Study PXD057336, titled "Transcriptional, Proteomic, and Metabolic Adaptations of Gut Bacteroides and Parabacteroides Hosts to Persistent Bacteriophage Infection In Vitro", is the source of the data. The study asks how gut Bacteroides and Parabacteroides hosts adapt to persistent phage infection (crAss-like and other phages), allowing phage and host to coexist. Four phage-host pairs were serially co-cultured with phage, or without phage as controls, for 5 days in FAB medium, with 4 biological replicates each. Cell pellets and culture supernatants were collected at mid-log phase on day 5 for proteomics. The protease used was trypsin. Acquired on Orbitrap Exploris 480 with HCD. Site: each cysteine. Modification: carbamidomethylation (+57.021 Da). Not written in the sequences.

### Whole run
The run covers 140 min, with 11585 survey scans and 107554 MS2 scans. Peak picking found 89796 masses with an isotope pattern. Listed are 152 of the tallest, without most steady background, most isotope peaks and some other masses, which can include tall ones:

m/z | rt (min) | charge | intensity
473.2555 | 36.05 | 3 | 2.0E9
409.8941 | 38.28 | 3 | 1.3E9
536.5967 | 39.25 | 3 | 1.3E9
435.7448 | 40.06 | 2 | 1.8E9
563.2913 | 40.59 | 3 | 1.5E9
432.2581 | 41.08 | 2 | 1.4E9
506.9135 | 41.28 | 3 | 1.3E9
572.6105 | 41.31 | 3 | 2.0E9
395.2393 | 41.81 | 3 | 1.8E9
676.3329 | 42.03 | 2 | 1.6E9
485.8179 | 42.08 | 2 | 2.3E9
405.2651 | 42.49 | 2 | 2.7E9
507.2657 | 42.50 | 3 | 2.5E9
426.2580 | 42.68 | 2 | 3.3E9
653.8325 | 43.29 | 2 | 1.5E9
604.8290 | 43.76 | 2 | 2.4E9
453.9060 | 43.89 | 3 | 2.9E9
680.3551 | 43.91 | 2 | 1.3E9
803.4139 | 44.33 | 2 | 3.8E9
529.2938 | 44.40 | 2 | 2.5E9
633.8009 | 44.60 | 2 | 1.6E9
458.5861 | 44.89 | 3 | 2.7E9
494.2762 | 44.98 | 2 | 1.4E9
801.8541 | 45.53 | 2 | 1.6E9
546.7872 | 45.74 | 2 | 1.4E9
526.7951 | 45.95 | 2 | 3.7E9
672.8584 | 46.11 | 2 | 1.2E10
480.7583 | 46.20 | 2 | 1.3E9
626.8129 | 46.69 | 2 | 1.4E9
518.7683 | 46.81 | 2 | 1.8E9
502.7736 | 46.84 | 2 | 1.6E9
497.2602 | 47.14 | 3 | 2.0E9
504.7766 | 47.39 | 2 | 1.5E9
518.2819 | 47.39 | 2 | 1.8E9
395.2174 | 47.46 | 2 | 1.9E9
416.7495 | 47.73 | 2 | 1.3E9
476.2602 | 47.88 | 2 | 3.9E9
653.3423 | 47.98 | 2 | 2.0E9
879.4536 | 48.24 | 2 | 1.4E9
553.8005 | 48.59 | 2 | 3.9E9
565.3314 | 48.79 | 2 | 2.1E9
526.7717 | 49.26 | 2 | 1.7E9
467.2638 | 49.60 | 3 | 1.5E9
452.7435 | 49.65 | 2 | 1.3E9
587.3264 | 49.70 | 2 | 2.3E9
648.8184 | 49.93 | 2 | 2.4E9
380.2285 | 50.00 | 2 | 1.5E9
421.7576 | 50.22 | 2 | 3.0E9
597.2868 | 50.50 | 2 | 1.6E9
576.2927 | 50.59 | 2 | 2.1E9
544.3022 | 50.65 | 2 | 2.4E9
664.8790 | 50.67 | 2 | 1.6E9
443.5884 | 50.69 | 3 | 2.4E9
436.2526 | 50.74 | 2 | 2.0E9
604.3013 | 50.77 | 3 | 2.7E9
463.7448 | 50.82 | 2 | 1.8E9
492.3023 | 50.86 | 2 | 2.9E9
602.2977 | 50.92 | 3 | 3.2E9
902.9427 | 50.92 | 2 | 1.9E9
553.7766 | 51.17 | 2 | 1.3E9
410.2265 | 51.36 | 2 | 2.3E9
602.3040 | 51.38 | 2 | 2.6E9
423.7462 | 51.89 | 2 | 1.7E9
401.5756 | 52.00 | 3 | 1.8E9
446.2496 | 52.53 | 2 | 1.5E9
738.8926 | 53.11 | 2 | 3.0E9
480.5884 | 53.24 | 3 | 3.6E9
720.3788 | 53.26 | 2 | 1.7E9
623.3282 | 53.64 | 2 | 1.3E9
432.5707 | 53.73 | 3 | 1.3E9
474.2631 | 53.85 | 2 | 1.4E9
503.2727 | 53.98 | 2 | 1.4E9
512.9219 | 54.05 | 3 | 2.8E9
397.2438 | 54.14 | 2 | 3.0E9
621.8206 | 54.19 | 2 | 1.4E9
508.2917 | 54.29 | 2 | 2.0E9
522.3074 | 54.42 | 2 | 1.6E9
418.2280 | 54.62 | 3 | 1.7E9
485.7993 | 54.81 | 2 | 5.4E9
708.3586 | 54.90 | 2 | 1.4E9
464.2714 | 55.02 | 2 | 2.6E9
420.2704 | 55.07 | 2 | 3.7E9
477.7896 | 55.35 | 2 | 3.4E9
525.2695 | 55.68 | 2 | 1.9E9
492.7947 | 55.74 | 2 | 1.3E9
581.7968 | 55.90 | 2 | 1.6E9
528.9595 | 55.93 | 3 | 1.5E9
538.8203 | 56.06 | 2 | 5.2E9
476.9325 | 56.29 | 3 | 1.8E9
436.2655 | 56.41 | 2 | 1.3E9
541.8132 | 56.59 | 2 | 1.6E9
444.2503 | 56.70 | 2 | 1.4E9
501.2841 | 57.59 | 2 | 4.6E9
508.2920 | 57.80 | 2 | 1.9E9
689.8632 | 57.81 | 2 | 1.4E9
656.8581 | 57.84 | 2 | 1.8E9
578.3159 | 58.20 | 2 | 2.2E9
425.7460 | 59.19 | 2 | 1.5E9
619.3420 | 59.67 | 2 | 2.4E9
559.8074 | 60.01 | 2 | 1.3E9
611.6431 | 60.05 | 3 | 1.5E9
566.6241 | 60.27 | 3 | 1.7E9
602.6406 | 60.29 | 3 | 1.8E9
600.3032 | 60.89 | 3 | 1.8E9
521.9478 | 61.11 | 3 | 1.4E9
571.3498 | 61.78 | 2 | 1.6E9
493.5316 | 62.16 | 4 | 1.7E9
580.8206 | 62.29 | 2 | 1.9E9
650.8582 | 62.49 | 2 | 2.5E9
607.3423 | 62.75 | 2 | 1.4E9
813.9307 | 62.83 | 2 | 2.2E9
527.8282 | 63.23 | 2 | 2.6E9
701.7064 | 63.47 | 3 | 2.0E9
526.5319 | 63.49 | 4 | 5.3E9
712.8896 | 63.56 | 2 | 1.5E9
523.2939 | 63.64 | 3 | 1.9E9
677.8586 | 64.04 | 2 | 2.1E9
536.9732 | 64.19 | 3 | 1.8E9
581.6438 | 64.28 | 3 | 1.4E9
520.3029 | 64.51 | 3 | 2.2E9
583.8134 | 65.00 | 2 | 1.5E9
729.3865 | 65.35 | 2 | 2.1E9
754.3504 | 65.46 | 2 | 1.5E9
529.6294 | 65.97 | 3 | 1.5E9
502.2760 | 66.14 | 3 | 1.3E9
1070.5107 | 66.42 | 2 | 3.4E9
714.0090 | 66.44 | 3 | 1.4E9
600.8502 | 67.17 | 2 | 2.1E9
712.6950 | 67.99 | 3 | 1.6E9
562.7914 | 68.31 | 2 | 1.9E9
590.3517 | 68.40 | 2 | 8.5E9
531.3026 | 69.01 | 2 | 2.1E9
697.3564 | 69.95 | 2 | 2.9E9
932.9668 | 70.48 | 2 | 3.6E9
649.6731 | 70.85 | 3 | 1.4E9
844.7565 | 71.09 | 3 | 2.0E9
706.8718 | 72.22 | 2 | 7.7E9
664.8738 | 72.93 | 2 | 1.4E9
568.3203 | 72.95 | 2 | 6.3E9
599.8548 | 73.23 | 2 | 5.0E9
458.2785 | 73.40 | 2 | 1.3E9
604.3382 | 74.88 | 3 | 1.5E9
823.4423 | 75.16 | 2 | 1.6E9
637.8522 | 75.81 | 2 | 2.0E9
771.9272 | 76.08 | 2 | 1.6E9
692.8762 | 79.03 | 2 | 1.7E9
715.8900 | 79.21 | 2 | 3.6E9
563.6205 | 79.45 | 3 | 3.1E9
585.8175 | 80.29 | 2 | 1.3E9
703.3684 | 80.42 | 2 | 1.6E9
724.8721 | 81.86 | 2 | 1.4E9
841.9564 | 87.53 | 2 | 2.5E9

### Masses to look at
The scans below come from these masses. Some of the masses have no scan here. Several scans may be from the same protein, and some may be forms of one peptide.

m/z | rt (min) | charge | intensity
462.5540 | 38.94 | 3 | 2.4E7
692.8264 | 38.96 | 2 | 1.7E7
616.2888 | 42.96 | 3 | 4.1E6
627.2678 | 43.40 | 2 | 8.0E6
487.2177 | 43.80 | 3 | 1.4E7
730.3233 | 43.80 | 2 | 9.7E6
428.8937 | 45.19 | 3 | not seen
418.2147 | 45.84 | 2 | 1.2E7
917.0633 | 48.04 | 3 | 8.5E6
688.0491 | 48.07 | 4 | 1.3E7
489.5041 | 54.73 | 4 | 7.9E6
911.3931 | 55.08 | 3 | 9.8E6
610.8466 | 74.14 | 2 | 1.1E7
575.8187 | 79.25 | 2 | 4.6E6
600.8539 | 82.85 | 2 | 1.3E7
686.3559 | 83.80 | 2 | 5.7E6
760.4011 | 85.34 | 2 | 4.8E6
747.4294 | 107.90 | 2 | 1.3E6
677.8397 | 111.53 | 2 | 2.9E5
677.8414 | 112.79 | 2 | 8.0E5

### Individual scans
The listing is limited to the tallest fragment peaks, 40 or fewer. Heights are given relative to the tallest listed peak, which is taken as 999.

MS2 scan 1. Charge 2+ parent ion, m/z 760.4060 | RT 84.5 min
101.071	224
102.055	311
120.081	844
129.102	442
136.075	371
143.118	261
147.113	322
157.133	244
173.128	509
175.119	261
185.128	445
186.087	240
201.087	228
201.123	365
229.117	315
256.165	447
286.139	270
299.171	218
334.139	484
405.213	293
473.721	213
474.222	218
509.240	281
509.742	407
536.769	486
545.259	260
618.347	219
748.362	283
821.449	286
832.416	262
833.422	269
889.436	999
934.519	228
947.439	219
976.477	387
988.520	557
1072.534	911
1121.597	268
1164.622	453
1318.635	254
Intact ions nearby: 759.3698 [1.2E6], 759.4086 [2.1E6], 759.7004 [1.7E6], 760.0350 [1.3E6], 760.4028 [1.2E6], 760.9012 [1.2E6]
Potential peptides: {"IDGFVEQLKQETL": 0.90}
Source protein: Putative oxidoreductase/MSMEI_2347 (BILFYP9_02372, A0A6N2V6D0, Bacteroides intestinalis)
Assignments:
101.071	224	Q immonium
102.055	311	E immonium
120.081	844	F immonium
129.102	442	?
136.075	371	?
143.118	261	?
147.113	322	?
157.133	244	?
173.128	509	?
175.119	261	?
185.128	445	?
186.087	240	?
201.087	228	?
201.123	365	a2
229.117	315	b2
256.165	447	?
286.139	270	b3
299.171	218	?
334.139	484	?
405.213	293	?
473.721	213	?
474.222	218	?
509.240	281	?
509.742	407	?
536.769	486	?
545.259	260	?
618.347	219	y5
748.362	283	?
821.449	286	?
832.416	262	?
833.422	269	?
889.436	999	?
934.519	228	?
947.439	219	?
976.477	387	?
988.520	557	y8
1072.534	911	?
1121.597	268	?
1164.622	453	?
1318.635	254	?

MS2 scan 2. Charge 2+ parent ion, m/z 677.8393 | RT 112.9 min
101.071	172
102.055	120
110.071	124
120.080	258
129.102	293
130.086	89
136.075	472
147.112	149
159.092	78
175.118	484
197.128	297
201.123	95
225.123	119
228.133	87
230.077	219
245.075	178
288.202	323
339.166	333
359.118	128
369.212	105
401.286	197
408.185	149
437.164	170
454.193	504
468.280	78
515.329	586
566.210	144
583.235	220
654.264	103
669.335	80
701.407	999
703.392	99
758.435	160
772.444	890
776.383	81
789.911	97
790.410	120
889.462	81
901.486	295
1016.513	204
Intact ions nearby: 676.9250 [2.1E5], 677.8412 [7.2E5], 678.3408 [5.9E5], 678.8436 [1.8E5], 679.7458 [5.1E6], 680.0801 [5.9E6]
Potential peptides: {"(pyro)-QLNDEAWNLLR": 0.99}
Source protein: Periplasmic heavy metal sensor (DWX27_04430, A0A412PGW7, Bacteroides intestinalis)
Assignments:
101.071	172	Q immonium
102.055	120	E immonium
110.071	124	?
120.080	258	?
129.102	293	?
130.086	89	?
136.075	472	?
147.112	149	?
159.092	78	W immonium
175.118	484	y1
197.128	297	a2
201.123	95	?
225.123	119	b2
228.133	87	int LN
230.077	219	int ND
245.075	178	int DE
288.202	323	y2
339.166	333	b3
359.118	128	int NDE
369.212	105	?
401.286	197	y3
408.185	149	?
437.164	170	b4-NH3
454.193	504	b4
468.280	78	?
515.329	586	y4
566.210	144	b5-NH3
583.235	220	b5
654.264	103	?
669.335	80	?
701.407	999	y5
703.392	99	?
758.435	160	?
772.444	890	y6
776.383	81	?
789.911	97	?
790.410	120	?
889.462	81	?
901.486	295	y7
1016.513	204	y8

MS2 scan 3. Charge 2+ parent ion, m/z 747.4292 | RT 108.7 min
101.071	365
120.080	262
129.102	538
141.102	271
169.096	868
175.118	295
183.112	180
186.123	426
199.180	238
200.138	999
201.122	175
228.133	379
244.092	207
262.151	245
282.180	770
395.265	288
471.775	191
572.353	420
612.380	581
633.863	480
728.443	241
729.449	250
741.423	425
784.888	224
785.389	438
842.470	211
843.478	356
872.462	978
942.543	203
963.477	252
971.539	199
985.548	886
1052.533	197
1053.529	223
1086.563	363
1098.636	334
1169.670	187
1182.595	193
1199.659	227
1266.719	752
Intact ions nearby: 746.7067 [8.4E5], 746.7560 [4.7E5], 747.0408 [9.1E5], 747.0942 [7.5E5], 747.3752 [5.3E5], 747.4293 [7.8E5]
Potential peptides: {"NIPAIIMEPLLGGR": 0.99}
Source protein: Putative oxidoreductase/MSMEI_2347 (BILFYP9_02372, A0A6N2V6D0, Bacteroides intestinalis)
Assignments:
101.071	365	?
120.080	262	?
129.102	538	?
141.102	271	int PA-CO
169.096	868	int PA
175.118	295	y1
183.112	180	?
186.123	426	?
199.180	238	?
200.138	999	a2
201.122	175	?
228.133	379	b2
244.092	207	?
262.151	245	?
282.180	770	int IPA
395.265	288	int IPAI
471.775	191	?
572.353	420	?
612.380	581	y6
633.863	480	y12²⁺
728.443	241	?
729.449	250	?
741.423	425	y7
784.888	224	?
785.389	438	?
842.470	211	?
843.478	356	?
872.462	978	y8
942.543	203	?
963.477	252	?
971.539	199	?
985.548	886	y9
1052.533	197	?
1053.529	223	?
1086.563	363	?
1098.636	334	y10
1169.670	187	y11
1182.595	193	?
1199.659	227	?
1266.719	752	y12

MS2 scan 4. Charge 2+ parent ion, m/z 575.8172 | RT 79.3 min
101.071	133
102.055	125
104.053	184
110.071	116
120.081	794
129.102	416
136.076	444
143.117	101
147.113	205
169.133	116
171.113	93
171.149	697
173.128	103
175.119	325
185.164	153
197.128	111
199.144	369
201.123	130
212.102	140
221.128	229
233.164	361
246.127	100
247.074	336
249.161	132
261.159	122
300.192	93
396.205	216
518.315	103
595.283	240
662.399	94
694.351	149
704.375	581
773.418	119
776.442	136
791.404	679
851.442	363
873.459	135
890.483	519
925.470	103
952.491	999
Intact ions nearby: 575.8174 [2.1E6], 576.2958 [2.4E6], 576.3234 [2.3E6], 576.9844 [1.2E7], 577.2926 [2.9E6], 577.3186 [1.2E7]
Potential peptides: {"VVTFGEVMLR": 0.99}
Source protein: 2-dehydro-3-deoxygluconokinase (kdgK_1, A0A6N2T4C3, Bacteroides intestinalis)
Assignments:
101.071	133	?
102.055	125	E immonium
104.053	184	M immonium
110.071	116	?
120.081	794	F immonium
129.102	416	?
136.076	444	?
143.117	101	?
147.113	205	?
169.133	116	?
171.113	93	?
171.149	697	a2
173.128	103	int VT-CO
175.119	325	y1
185.164	153	?
197.128	111	?
199.144	369	b2
201.123	130	int VT
212.102	140	?
221.128	229	?
233.164	361	?
246.127	100	?
247.074	336	?
249.161	132	?
261.159	122	?
300.192	93	b3
396.205	216	?
518.315	103	y4
595.283	240	?
662.399	94	?
694.351	149	?
704.375	581	y6
773.418	119	?
776.442	136	?
791.404	679	?
851.442	363	y7
873.459	135	?
890.483	519	?
925.470	103	?
952.491	999	y8

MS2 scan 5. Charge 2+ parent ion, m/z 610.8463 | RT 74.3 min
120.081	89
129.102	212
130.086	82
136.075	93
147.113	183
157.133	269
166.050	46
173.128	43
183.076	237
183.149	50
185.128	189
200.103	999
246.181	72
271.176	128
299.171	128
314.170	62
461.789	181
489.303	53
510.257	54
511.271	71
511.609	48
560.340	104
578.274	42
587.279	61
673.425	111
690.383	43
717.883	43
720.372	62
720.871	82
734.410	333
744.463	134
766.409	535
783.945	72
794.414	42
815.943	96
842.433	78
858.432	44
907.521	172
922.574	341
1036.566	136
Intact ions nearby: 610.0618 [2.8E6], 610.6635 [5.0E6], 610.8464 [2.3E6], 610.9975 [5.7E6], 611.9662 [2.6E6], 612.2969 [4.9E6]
Potential peptides: {"ALEYALAASALK": 0.99}
Source protein: 2-dehydro-3-deoxygluconokinase (kdgK_1, A0A6N2T4C3, Bacteroides intestinalis)
Assignments:
120.081	89	?
129.102	212	y1-H2O
130.086	82	y1-NH3
136.075	93	Y immonium
147.113	183	y1
157.133	269	a2
166.050	46	?
173.128	43	?
183.076	237	?
183.149	50	?
185.128	189	b2
200.103	999	?
246.181	72	?
271.176	128	?
299.171	128	?
314.170	62	b3
461.789	181	?
489.303	53	y5
510.257	54	?
511.271	71	?
511.609	48	?
560.340	104	y6
578.274	42	?
587.279	61	?
673.425	111	y7
690.383	43	?
717.883	43	?
720.372	62	?
720.871	82	?
734.410	333	?
744.463	134	y8
766.409	535	?
783.945	72	?
794.414	42	?
815.943	96	?
842.433	78	?
858.432	44	?
907.521	172	y9
922.574	341	?
1036.566	136	y10

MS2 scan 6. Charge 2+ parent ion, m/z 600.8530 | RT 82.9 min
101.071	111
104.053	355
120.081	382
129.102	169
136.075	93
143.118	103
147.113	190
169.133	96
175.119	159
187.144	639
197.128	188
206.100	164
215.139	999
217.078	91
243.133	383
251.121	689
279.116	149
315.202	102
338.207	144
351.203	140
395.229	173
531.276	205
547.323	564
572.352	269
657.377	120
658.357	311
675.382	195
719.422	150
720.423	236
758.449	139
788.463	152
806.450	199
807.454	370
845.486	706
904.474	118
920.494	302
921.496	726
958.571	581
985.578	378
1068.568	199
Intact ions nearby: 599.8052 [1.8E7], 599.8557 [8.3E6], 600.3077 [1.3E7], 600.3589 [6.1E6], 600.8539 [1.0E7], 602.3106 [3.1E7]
Potential peptides: {"EILGIQPVGFK": 0.99}
Source protein: 2-dehydro-3-deoxygluconokinase (kdgK_1, A0A6N2T4C3, Bacteroides intestinalis)
Assignments:
101.071	111	Q immonium
104.053	355	?
120.081	382	F immonium
129.102	169	y1-H2O
136.075	93	?
143.118	103	?
147.113	190	y1
169.133	96	int PV-CO
175.119	159	?
187.144	639	?
197.128	188	int PV
206.100	164	?
215.139	999	a2
217.078	91	?
243.133	383	b2
251.121	689	?
279.116	149	?
315.202	102	?
338.207	144	b3-H2O
351.203	140	y3
395.229	173	b4-H2O
531.276	205	?
547.323	564	y5
572.352	269	?
657.377	120	?
658.357	311	y6-NH3
675.382	195	y6
719.422	150	?
720.423	236	?
758.449	139	?
788.463	152	y7
806.450	199	?
807.454	370	?
845.486	706	y8
904.474	118	?
920.494	302	?
921.496	726	?
958.571	581	y9
985.578	378	?
1068.568	199	?
Probably co-isolated: MFNSFGNILR (2+), giving 175.119: y1, 279.116: b2, 572.352: y5, 719.422: y6, 806.450: y7, 920.494: y8

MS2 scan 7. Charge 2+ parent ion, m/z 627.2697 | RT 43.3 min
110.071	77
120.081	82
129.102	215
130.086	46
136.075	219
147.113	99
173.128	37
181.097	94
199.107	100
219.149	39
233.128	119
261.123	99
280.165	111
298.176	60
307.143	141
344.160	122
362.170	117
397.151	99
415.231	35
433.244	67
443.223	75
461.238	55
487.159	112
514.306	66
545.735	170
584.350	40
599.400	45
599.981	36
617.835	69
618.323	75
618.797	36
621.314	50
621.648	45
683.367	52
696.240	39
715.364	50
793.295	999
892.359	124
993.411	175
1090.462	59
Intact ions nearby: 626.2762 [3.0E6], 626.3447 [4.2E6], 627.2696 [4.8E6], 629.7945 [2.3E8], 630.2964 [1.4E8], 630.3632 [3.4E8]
Potential peptides: {"YPTVPCNDCK": 0.99}
Source protein: Putative oxidoreductase/MSMEI_2347 (BILFYP9_02372, A0A6N2V6D0, Bacteroides intestinalis)
Assignments:
110.071	77	?
120.081	82	?
129.102	215	y1-H2O
130.086	46	y1-NH3
136.075	219	Y immonium
147.113	99	y1
173.128	37	?
181.097	94	int PT-H2O
199.107	100	int PT
219.149	39	?
233.128	119	a2
261.123	99	b2
280.165	111	int PTV-H2O
298.176	60	int PTV
307.143	141	y2
344.160	122	b3-H2O
362.170	117	b3
397.151	99	y6²⁺
415.231	35	?
433.244	67	a4
443.223	75	b4-H2O
461.238	55	b4
487.159	112	int PCND
514.306	66	?
545.735	170	y9²⁺
584.350	40	?
599.400	45	?
599.981	36	?
617.835	69	?
618.323	75	?
618.797	36	?
621.314	50	?
621.648	45	?
683.367	52	?
696.240	39	y5
715.364	50	?
793.295	999	y6
892.359	124	y7
993.411	175	y8
1090.462	59	y9

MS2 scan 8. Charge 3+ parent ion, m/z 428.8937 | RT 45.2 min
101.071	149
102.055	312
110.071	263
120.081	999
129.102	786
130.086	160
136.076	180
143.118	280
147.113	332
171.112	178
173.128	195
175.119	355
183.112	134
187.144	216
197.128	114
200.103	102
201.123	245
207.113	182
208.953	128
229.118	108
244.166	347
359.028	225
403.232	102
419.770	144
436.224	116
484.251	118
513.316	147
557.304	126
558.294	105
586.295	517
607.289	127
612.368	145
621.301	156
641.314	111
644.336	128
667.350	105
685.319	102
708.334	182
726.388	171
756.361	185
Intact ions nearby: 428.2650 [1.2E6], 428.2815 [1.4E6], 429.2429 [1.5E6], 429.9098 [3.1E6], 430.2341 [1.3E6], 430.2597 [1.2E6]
Potential peptides: {"LSNVPTHIM(ox)TR": 0.40}
Source protein: Putative oxidoreductase/MSMEI_2347 (BILFYP9_02372, A0A6N2V6D0, Bacteroides intestinalis), if the peptide is right
Assignments:
101.071	149	?
102.055	312	?
110.071	263	H immonium
120.081	999	?
129.102	786	?
130.086	160	?
136.076	180	?
143.118	280	?
147.113	332	?
171.112	178	?
173.128	195	a2
175.119	355	y1
183.112	134	b2-H2O
187.144	216	?
197.128	114	?
200.103	102	?
201.123	245	b2
207.113	182	?
208.953	128	?
229.118	108	?
244.166	347	?
359.028	225	?
403.232	102	?
419.770	144	?
436.224	116	y7²⁺
484.251	118	?
513.316	147	?
557.304	126	?
558.294	105	?
586.295	517	y10²⁺
607.289	127	?
612.368	145	?
621.301	156	?
641.314	111	?
644.336	128	?
667.350	105	?
685.319	102	?
708.334	182	?
726.388	171	?
756.361	185	?

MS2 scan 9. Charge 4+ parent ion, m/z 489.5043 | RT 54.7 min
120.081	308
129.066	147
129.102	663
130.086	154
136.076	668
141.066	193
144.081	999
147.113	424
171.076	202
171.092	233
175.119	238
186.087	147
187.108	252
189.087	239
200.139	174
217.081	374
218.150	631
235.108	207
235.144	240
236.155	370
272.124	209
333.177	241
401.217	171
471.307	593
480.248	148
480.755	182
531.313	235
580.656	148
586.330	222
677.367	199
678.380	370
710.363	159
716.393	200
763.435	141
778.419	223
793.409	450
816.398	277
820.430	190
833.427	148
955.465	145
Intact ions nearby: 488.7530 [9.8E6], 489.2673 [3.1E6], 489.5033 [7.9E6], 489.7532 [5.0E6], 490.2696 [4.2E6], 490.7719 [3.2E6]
Potential peptides: no peptide assigned

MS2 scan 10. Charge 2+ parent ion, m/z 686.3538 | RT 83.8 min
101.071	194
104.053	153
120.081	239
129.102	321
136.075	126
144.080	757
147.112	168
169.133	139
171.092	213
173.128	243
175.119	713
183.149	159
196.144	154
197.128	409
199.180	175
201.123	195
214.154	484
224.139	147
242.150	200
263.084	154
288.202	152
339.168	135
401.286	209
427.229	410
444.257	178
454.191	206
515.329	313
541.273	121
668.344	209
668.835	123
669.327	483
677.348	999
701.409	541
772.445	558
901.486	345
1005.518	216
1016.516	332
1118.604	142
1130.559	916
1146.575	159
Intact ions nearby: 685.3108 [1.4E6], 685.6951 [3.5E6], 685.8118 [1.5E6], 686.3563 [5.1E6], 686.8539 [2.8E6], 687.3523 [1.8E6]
Compared with scan 2, this peptide measures about 17.03 Da heavier. The peaks in common include that scan's y1, y2, y3, y4, y5, y6, y7 and y8. Shifted by that mass: that scan's b2 to 242.150.
Potential peptides: {"QLNDEAWNLLR": 0.99}
Source protein: Periplasmic heavy metal sensor (DWX27_04430, A0A412PGW7, Bacteroides intestinalis)
Assignments:
101.071	194	a1
104.053	153	?
120.081	239	?
129.102	321	?
136.075	126	?
144.080	757	?
147.112	168	?
169.133	139	?
171.092	213	?
173.128	243	?
175.119	713	y1
183.149	159	?
196.144	154	?
197.128	409	?
199.180	175	?
201.123	195	?
214.154	484	a2
224.139	147	b2-H2O
242.150	200	b2
263.084	154	?
288.202	152	y2
339.168	135	b3-NH3
401.286	209	y3
427.229	410	?
444.257	178	?
454.191	206	b4-NH3
515.329	313	y4
541.273	121	?
668.344	209	?
668.835	123	?
669.327	483	?
677.348	999	parent-H2O²⁺
701.409	541	y5
772.445	558	y6
901.486	345	y7
1005.518	216	?
1016.516	332	y8
1118.604	142	?
1130.559	916	y9
1146.575	159	?

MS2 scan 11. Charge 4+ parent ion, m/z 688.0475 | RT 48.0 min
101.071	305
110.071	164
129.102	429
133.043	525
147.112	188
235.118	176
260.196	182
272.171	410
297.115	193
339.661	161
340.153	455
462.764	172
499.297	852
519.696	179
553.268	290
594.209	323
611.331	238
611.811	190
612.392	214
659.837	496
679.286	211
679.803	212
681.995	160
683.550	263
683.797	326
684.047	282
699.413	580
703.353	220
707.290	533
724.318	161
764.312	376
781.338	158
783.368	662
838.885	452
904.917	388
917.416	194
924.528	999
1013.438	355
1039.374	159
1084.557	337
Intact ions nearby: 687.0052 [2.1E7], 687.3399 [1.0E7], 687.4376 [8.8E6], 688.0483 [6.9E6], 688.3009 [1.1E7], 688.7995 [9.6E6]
Potential peptides: {"QANHCIGCDQCSPHCPQSINIPR": 0.99}
Source protein: Putative oxidoreductase/MSMEI_2347 (BILFYP9_02372, A0A6N2V6D0, Bacteroides intestinalis)
Assignments:
101.071	305	a1
110.071	164	H immonium
129.102	429	?
133.043	525	C(cam) immonium
147.112	188	?
235.118	176	int PH
260.196	182	?
272.171	410	y2
297.115	193	b3-NH3
339.661	161	?
340.153	455	?
462.764	172	y8²⁺
499.297	852	y4
519.696	179	b9-H2O²⁺
553.268	290	?
594.209	323	b5-NH3
611.331	238	?
611.811	190	?
612.392	214	?
659.837	496	y11²⁺
679.286	211	?
679.803	212	?
681.995	160	?
683.550	263	parent-H2O⁴⁺
683.797	326	parent-NH3⁴⁺
684.047	282	parent-NH3⁴⁺ M+1
699.413	580	y6
703.353	220	y12²⁺
707.290	533	b6-NH3
724.318	161	b6
764.312	376	b7-NH3
781.338	158	b7
783.368	662	y13²⁺
838.885	452	y14-NH3²⁺
904.917	388	y15²⁺
917.416	194	?
924.528	999	y8
1013.438	355	y17²⁺
1039.374	159	b9-NH3
1084.557	337	y9

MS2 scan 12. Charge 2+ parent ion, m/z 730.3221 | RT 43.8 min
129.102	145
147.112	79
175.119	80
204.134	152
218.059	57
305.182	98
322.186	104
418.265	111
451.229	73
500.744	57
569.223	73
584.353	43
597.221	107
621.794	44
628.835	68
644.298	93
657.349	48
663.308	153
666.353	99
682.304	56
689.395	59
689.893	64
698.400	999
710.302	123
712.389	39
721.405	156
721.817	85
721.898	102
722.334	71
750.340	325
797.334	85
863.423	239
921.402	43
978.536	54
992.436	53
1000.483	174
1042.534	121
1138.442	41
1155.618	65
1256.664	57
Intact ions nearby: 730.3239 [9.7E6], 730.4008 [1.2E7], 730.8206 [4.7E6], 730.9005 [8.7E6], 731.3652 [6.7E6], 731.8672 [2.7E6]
Potential peptides: {"GCNQHLSPDEFR": 0.99}
Source protein: Periplasmic heavy metal sensor (DWX27_04430, A0A412PGW7, Bacteroides intestinalis)
Assignments:
129.102	145	?
147.112	79	?
175.119	80	y1
204.134	152	?
218.059	57	b2
305.182	98	?
322.186	104	y2
418.265	111	?
451.229	73	y3
500.744	57	y8²⁺
569.223	73	a5
584.353	43	?
597.221	107	b5
621.794	44	y10²⁺
628.835	68	?
644.298	93	?
657.349	48	?
663.308	153	y5
666.353	99	?
682.304	56	a6
689.395	59	?
689.893	64	?
698.400	999	?
710.302	123	b6
712.389	39	?
721.405	156	?
721.817	85	?
721.898	102	?
722.334	71	?
750.340	325	y6
797.334	85	b7
863.423	239	y7
921.402	43	?
978.536	54	?
992.436	53	?
1000.483	174	y8
1042.534	121	?
1138.442	41	?
1155.618	65	?
1256.664	57	?

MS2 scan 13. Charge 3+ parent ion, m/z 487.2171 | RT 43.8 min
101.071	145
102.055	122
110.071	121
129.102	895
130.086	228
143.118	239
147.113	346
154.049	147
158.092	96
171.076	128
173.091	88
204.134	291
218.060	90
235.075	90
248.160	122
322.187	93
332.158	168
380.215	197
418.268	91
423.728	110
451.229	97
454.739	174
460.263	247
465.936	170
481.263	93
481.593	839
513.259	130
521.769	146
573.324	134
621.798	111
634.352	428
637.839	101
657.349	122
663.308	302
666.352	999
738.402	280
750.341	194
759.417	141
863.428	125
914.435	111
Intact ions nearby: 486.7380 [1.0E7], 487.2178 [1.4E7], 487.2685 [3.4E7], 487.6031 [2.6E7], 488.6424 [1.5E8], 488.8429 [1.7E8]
Same neutral mass as scan 12, in a different charge state and at about the same time. The peaks in common include that scan's b2, y2, y3, y5, y6, y7 and y10²⁺.
Potential peptides: {"GCNQHLSPDEFR": 0.99}
Source protein: Periplasmic heavy metal sensor (DWX27_04430, A0A412PGW7, Bacteroides intestinalis)
Assignments:
101.071	145	Q immonium
102.055	122	E immonium
110.071	121	H immonium
129.102	895	?
130.086	228	?
143.118	239	?
147.113	346	?
154.049	147	?
158.092	96	y1-NH3
171.076	128	?
173.091	88	?
204.134	291	?
218.060	90	b2
235.075	90	?
248.160	122	?
322.187	93	y2
332.158	168	y5²⁺
380.215	197	?
418.268	91	?
423.728	110	?
451.229	97	y3
454.739	174	?
460.263	247	?
465.936	170	?
481.263	93	?
481.593	839	?
513.259	130	?
521.769	146	?
573.324	134	?
621.798	111	y10²⁺
634.352	428	?
637.839	101	?
657.349	122	?
663.308	302	y5
666.352	999	?
738.402	280	?
750.341	194	y6
759.417	141	?
863.428	125	y7
914.435	111	?

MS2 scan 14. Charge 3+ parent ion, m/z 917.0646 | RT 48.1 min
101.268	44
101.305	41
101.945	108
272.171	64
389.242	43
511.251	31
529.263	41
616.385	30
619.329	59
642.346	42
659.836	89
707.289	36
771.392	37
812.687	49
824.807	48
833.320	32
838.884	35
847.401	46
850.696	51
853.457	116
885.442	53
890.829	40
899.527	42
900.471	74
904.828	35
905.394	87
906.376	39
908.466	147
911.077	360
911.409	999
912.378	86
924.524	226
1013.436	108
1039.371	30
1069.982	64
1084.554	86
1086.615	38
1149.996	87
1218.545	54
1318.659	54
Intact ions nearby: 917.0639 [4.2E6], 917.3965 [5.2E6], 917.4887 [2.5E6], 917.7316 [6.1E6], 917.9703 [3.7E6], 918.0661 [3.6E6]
Same neutral mass as scan 11, in a different charge state and at about the same time. Recurring here: that scan's y2, y8, y9, y11²⁺ and y17²⁺.
Potential peptides: {"QANHCIGCDQCSPHCPQSINIPR": 0.90}
Source protein: Putative oxidoreductase/MSMEI_2347 (BILFYP9_02372, A0A6N2V6D0, Bacteroides intestinalis)
Assignments:
101.268	44	?
101.305	41	?
101.945	108	?
272.171	64	y2
389.242	43	?
511.251	31	?
529.263	41	?
616.385	30	?
619.329	59	?
642.346	42	?
659.836	89	y11²⁺
707.289	36	b6-NH3
771.392	37	?
812.687	49	y20³⁺
824.807	48	b14-NH3²⁺
833.320	32	b14²⁺
838.884	35	y14-NH3²⁺
847.401	46	y14²⁺
850.696	51	y21³⁺
853.457	116	?
885.442	53	?
890.829	40	?
899.527	42	?
900.471	74	?
904.828	35	b15-NH3²⁺
905.394	87	?
906.376	39	?
908.466	147	?
911.077	360	?
911.409	999	?
912.378	86	?
924.524	226	y8
1013.436	108	y17²⁺
1039.371	30	b9-NH3
1069.982	64	y18²⁺
1084.554	86	y9
1086.615	38	?
1149.996	87	y19²⁺
1218.545	54	?
1318.659	54	y11

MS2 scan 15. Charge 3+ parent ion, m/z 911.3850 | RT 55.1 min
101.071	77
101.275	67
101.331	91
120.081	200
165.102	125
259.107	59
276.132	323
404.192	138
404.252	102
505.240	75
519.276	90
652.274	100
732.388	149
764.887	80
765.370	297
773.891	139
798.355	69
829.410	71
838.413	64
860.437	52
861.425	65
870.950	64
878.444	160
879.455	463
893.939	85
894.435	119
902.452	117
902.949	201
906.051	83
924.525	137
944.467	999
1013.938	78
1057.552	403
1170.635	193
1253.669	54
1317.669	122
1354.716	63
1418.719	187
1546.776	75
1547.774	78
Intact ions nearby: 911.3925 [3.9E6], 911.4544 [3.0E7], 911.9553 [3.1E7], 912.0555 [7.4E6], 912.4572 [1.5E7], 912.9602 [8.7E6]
Potential peptides: {"(pyro)-QANHCIGCDQCSPHCPQSINIPR": 0.60}
Source protein: Putative oxidoreductase/MSMEI_2347 (BILFYP9_02372, A0A6N2V6D0, Bacteroides intestinalis), if the peptide is right
Assignments:
101.071	77	Q immonium
101.275	67	?
101.331	91	?
120.081	200	?
165.102	125	?
259.107	59	?
276.132	323	?
404.192	138	?
404.252	102	?
505.240	75	?
519.276	90	?
652.274	100	?
732.388	149	?
764.887	80	?
765.370	297	?
773.891	139	?
798.355	69	?
829.410	71	?
838.413	64	?
860.437	52	?
861.425	65	?
870.950	64	?
878.444	160	?
879.455	463	?
893.939	85	?
894.435	119	?
902.452	117	?
902.949	201	?
906.051	83	?
924.525	137	y8
944.467	999	?
1013.938	78	?
1057.552	403	?
1170.635	193	?
1253.669	54	?
1317.669	122	?
1354.716	63	?
1418.719	187	?
1546.776	75	?
1547.774	78	?
Probably co-isolated: FQQTM(ox)ILPDNVDKEK (2+), giving 276.132: b2, 404.192: b3, 404.252: y3, 505.240: b4, 519.276: y4, 652.274: b5, 732.388: y6, 878.444: b7, 944.467: y8, 1057.552: y9, 1170.635: y10, 1317.669: y11, 1418.719: y12, 1546.776: y13

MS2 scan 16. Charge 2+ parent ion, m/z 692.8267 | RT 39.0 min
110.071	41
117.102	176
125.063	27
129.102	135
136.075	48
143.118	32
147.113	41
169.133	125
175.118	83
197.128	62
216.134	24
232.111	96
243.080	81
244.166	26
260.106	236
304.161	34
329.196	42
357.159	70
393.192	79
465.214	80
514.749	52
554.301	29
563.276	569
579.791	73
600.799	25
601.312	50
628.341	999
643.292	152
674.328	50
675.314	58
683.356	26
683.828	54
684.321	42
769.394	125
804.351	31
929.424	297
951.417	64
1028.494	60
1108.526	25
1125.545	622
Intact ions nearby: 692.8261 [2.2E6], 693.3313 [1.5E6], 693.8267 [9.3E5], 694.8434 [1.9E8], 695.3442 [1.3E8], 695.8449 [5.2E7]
Potential peptides: {"VCPVCGSAHIER": 0.99}
Source protein: Bifunctional 3-demethylubiquinone-9 3-methyltransferase/ 2-octaprenyl-6-hydroxy phenol methylase (BILFYP9_03741, A0A6N2WSE1, Bacteroides intestinalis)
Assignments:
110.071	41	H immonium
117.102	176	?
125.063	27	?
129.102	135	?
136.075	48	?
143.118	32	?
147.113	41	?
169.133	125	int PV-CO
175.118	83	y1
197.128	62	int PV
216.134	24	?
232.111	96	a2
243.080	81	?
244.166	26	?
260.106	236	b2
304.161	34	y2
329.196	42	?
357.159	70	b3
393.192	79	?
465.214	80	y8²⁺
514.749	52	y9²⁺
554.301	29	y4
563.276	569	y10²⁺
579.791	73	?
600.799	25	?
601.312	50	?
628.341	999	?
643.292	152	y11²⁺
674.328	50	?
675.314	58	?
683.356	26	?
683.828	54	?
684.321	42	?
769.394	125	y7
804.351	31	?
929.424	297	y8
951.417	64	?
1028.494	60	y9
1108.526	25	y10-NH3
1125.545	622	y10

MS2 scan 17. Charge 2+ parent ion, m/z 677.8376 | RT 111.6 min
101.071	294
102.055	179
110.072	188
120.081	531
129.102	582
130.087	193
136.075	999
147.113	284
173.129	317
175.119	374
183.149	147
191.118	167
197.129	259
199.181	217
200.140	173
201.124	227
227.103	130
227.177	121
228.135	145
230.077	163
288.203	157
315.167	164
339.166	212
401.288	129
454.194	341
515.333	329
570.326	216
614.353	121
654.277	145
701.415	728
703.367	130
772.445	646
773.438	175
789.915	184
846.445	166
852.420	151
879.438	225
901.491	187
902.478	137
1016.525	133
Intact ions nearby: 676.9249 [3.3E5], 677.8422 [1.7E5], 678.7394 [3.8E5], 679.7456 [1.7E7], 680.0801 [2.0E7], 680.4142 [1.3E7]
Same precursor as scan 2. The peaks in common include scan 2's y1, y2, y3, y4, y5, y6, y7 and y8.
Potential peptides: {"(pyro)-QLNDEAWNLLR": 0.99}
Source protein: Periplasmic heavy metal sensor (DWX27_04430, A0A412PGW7, Bacteroides intestinalis)
Assignments:
101.071	294	Q immonium
102.055	179	E immonium
110.072	188	?
120.081	531	?
129.102	582	?
130.087	193	?
136.075	999	?
147.113	284	?
173.129	317	?
175.119	374	y1
183.149	147	?
191.118	167	?
197.129	259	a2
199.181	217	?
200.140	173	?
201.124	227	?
227.103	130	?
227.177	121	?
228.135	145	?
230.077	163	?
288.203	157	y2
315.167	164	?
339.166	212	b3
401.288	129	y3
454.194	341	b4
515.333	329	y4
570.326	216	?
614.353	121	?
654.277	145	b6
701.415	728	y5
703.367	130	?
772.445	646	y6
773.438	175	?
789.915	184	?
846.445	166	?
852.420	151	?
879.438	225	?
901.491	187	y7
902.478	137	?
1016.525	133	y8

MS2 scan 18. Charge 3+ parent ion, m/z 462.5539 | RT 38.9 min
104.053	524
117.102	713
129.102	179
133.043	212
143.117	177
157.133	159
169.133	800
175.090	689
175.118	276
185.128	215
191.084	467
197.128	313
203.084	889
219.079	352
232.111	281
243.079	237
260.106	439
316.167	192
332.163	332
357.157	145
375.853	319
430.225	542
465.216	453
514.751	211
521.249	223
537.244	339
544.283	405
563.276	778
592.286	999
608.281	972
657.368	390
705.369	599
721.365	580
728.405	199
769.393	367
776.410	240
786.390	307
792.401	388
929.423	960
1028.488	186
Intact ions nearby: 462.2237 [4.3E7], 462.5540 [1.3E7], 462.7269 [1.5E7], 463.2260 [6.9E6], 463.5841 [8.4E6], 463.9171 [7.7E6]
Potential peptides: {"VCPVCGSAHIER at M+1": 0.90}
Source protein: Bifunctional 3-demethylubiquinone-9 3-methyltransferase/ 2-octaprenyl-6-hydroxy phenol methylase (BILFYP9_03741, A0A6N2WSE1, Bacteroides intestinalis)
Assignments:
104.053	524	?
117.102	713	?
129.102	179	?
133.043	212	C(cam) immonium
143.117	177	?
157.133	159	?
169.133	800	?
175.090	689	?
175.118	276	y1
185.128	215	?
191.084	467	?
197.128	313	?
203.084	889	?
219.079	352	?
232.111	281	a2
243.079	237	?
260.106	439	b2
316.167	192	?
332.163	332	?
357.157	145	b3
375.853	319	y10³⁺
430.225	542	?
465.216	453	y8²⁺
514.751	211	y9²⁺
521.249	223	?
537.244	339	?
544.283	405	?
563.276	778	y10²⁺
592.286	999	?
608.281	972	?
657.368	390	?
705.369	599	?
721.365	580	?
728.405	199	?
769.393	367	y7
776.410	240	?
786.390	307	?
792.401	388	?
929.423	960	y8
1028.488	186	y9

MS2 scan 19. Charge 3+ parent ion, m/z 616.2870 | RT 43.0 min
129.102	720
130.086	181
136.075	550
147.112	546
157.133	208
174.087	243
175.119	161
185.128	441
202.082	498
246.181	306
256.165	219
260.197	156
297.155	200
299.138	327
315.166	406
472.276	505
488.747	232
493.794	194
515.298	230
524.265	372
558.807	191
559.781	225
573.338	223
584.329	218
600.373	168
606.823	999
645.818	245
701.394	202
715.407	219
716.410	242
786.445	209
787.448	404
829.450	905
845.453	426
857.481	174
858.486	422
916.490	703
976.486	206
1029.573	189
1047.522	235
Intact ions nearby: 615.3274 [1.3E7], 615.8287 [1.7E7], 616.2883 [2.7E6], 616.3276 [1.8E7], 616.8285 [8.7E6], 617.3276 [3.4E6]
Potential peptides: {"YYETPDYISHSDTKK": 0.60}
Source protein: Bifunctional 3-demethylubiquinone-9 3-methyltransferase/ 2-octaprenyl-6-hydroxy phenol methylase (BILFYP9_03741, A0A6N2WSE1, Bacteroides intestinalis), if the peptide is right
Assignments:
129.102	720	y1-H2O
130.086	181	y1-NH3
136.075	550	Y immonium
147.112	546	y1
157.133	208	?
174.087	243	?
175.119	161	?
185.128	441	?
202.082	498	?
246.181	306	?
256.165	219	?
260.197	156	?
297.155	200	?
299.138	327	a2
315.166	406	?
472.276	505	?
488.747	232	?
493.794	194	?
515.298	230	?
524.265	372	?
558.807	191	?
559.781	225	?
573.338	223	?
584.329	218	?
600.373	168	?
606.823	999	?
645.818	245	y11²⁺
701.394	202	?
715.407	219	?
716.410	242	?
786.445	209	?
787.448	404	?
829.450	905	?
845.453	426	?
857.481	174	?
858.486	422	?
916.490	703	?
976.486	206	?
1029.573	189	?
1047.522	235	?
Probably co-isolated: NSLANMKPEVK (2+), giving 202.082: b2, 246.181: y2, 315.166: b3, 472.276: y4, 600.373: y5, 845.453: y7, 916.490: y8, 1029.573: y9

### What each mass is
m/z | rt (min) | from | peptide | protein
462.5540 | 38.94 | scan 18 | VCPVCGSAHIER at M+1 | Bifunctional 3-demethylubiquinone-9 3-methyltransferase/ 2-octaprenyl-6-hydroxy phenol methylase (A0A6N2WSE1)
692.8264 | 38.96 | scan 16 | VCPVCGSAHIER | Bifunctional 3-demethylubiquinone-9 3-methyltransferase/ 2-octaprenyl-6-hydroxy phenol methylase (A0A6N2WSE1)
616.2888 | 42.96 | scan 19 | YYETPDYISHSDTKK (uncertain) | Bifunctional 3-demethylubiquinone-9 3-methyltransferase/ 2-octaprenyl-6-hydroxy phenol methylase (A0A6N2WSE1), if the peptide is right
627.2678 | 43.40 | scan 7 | YPTVPCNDCK | Putative oxidoreductase/MSMEI_2347 (A0A6N2V6D0)
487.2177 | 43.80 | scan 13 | GCNQHLSPDEFR | Periplasmic heavy metal sensor (A0A412PGW7)
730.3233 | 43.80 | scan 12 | GCNQHLSPDEFR | Periplasmic heavy metal sensor (A0A412PGW7)
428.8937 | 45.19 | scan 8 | LSNVPTHIM(ox)TR (only a guess) | Putative oxidoreductase/MSMEI_2347 (A0A6N2V6D0), if the peptide is right
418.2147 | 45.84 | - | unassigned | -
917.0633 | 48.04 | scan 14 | QANHCIGCDQCSPHCPQSINIPR | Putative oxidoreductase/MSMEI_2347 (A0A6N2V6D0)
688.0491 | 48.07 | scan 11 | QANHCIGCDQCSPHCPQSINIPR | Putative oxidoreductase/MSMEI_2347 (A0A6N2V6D0)
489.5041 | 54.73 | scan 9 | unassigned | -
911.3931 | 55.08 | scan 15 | (pyro)-QANHCIGCDQCSPHCPQSINIPR (uncertain) | Putative oxidoreductase/MSMEI_2347 (A0A6N2V6D0), if the peptide is right
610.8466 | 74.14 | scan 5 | ALEYALAASALK | 2-dehydro-3-deoxygluconokinase (A0A6N2T4C3)
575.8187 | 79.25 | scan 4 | VVTFGEVMLR | 2-dehydro-3-deoxygluconokinase (A0A6N2T4C3)
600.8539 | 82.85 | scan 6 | EILGIQPVGFK | 2-dehydro-3-deoxygluconokinase (A0A6N2T4C3)
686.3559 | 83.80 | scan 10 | QLNDEAWNLLR | Periplasmic heavy metal sensor (A0A412PGW7)
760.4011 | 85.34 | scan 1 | IDGFVEQLKQETL | Putative oxidoreductase/MSMEI_2347 (A0A6N2V6D0)
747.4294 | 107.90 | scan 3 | NIPAIIMEPLLGGR | Putative oxidoreductase/MSMEI_2347 (A0A6N2V6D0)
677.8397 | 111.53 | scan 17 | (pyro)-QLNDEAWNLLR | Periplasmic heavy metal sensor (A0A412PGW7)
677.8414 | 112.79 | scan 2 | (pyro)-QLNDEAWNLLR | Periplasmic heavy metal sensor (A0A412PGW7)

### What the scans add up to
- Scans 1, 3, 7, 11 and 14: 4 peptides of Putative oxidoreductase/MSMEI_2347 (BILFYP9_02372, A0A6N2V6D0, Bacteroides intestinalis). These scans cover residues 266-279, 358-367, 423-445 and 450-462 of its 462 residues. Scans 8 and 15 may belong here too.
- Scans 2, 10, 12, 13 and 17: 2 peptides of Periplasmic heavy metal sensor (DWX27_04430, A0A412PGW7, Bacteroides intestinalis). These scans cover residues 23-34 and 68-78 of its 157 residues.
- Scans 4, 5 and 6: 3 peptides of 2-dehydro-3-deoxygluconokinase (kdgK_1, A0A6N2T4C3, Bacteroides intestinalis). These scans cover residues 12-21, 210-220 and 317-328 of its 357 residues.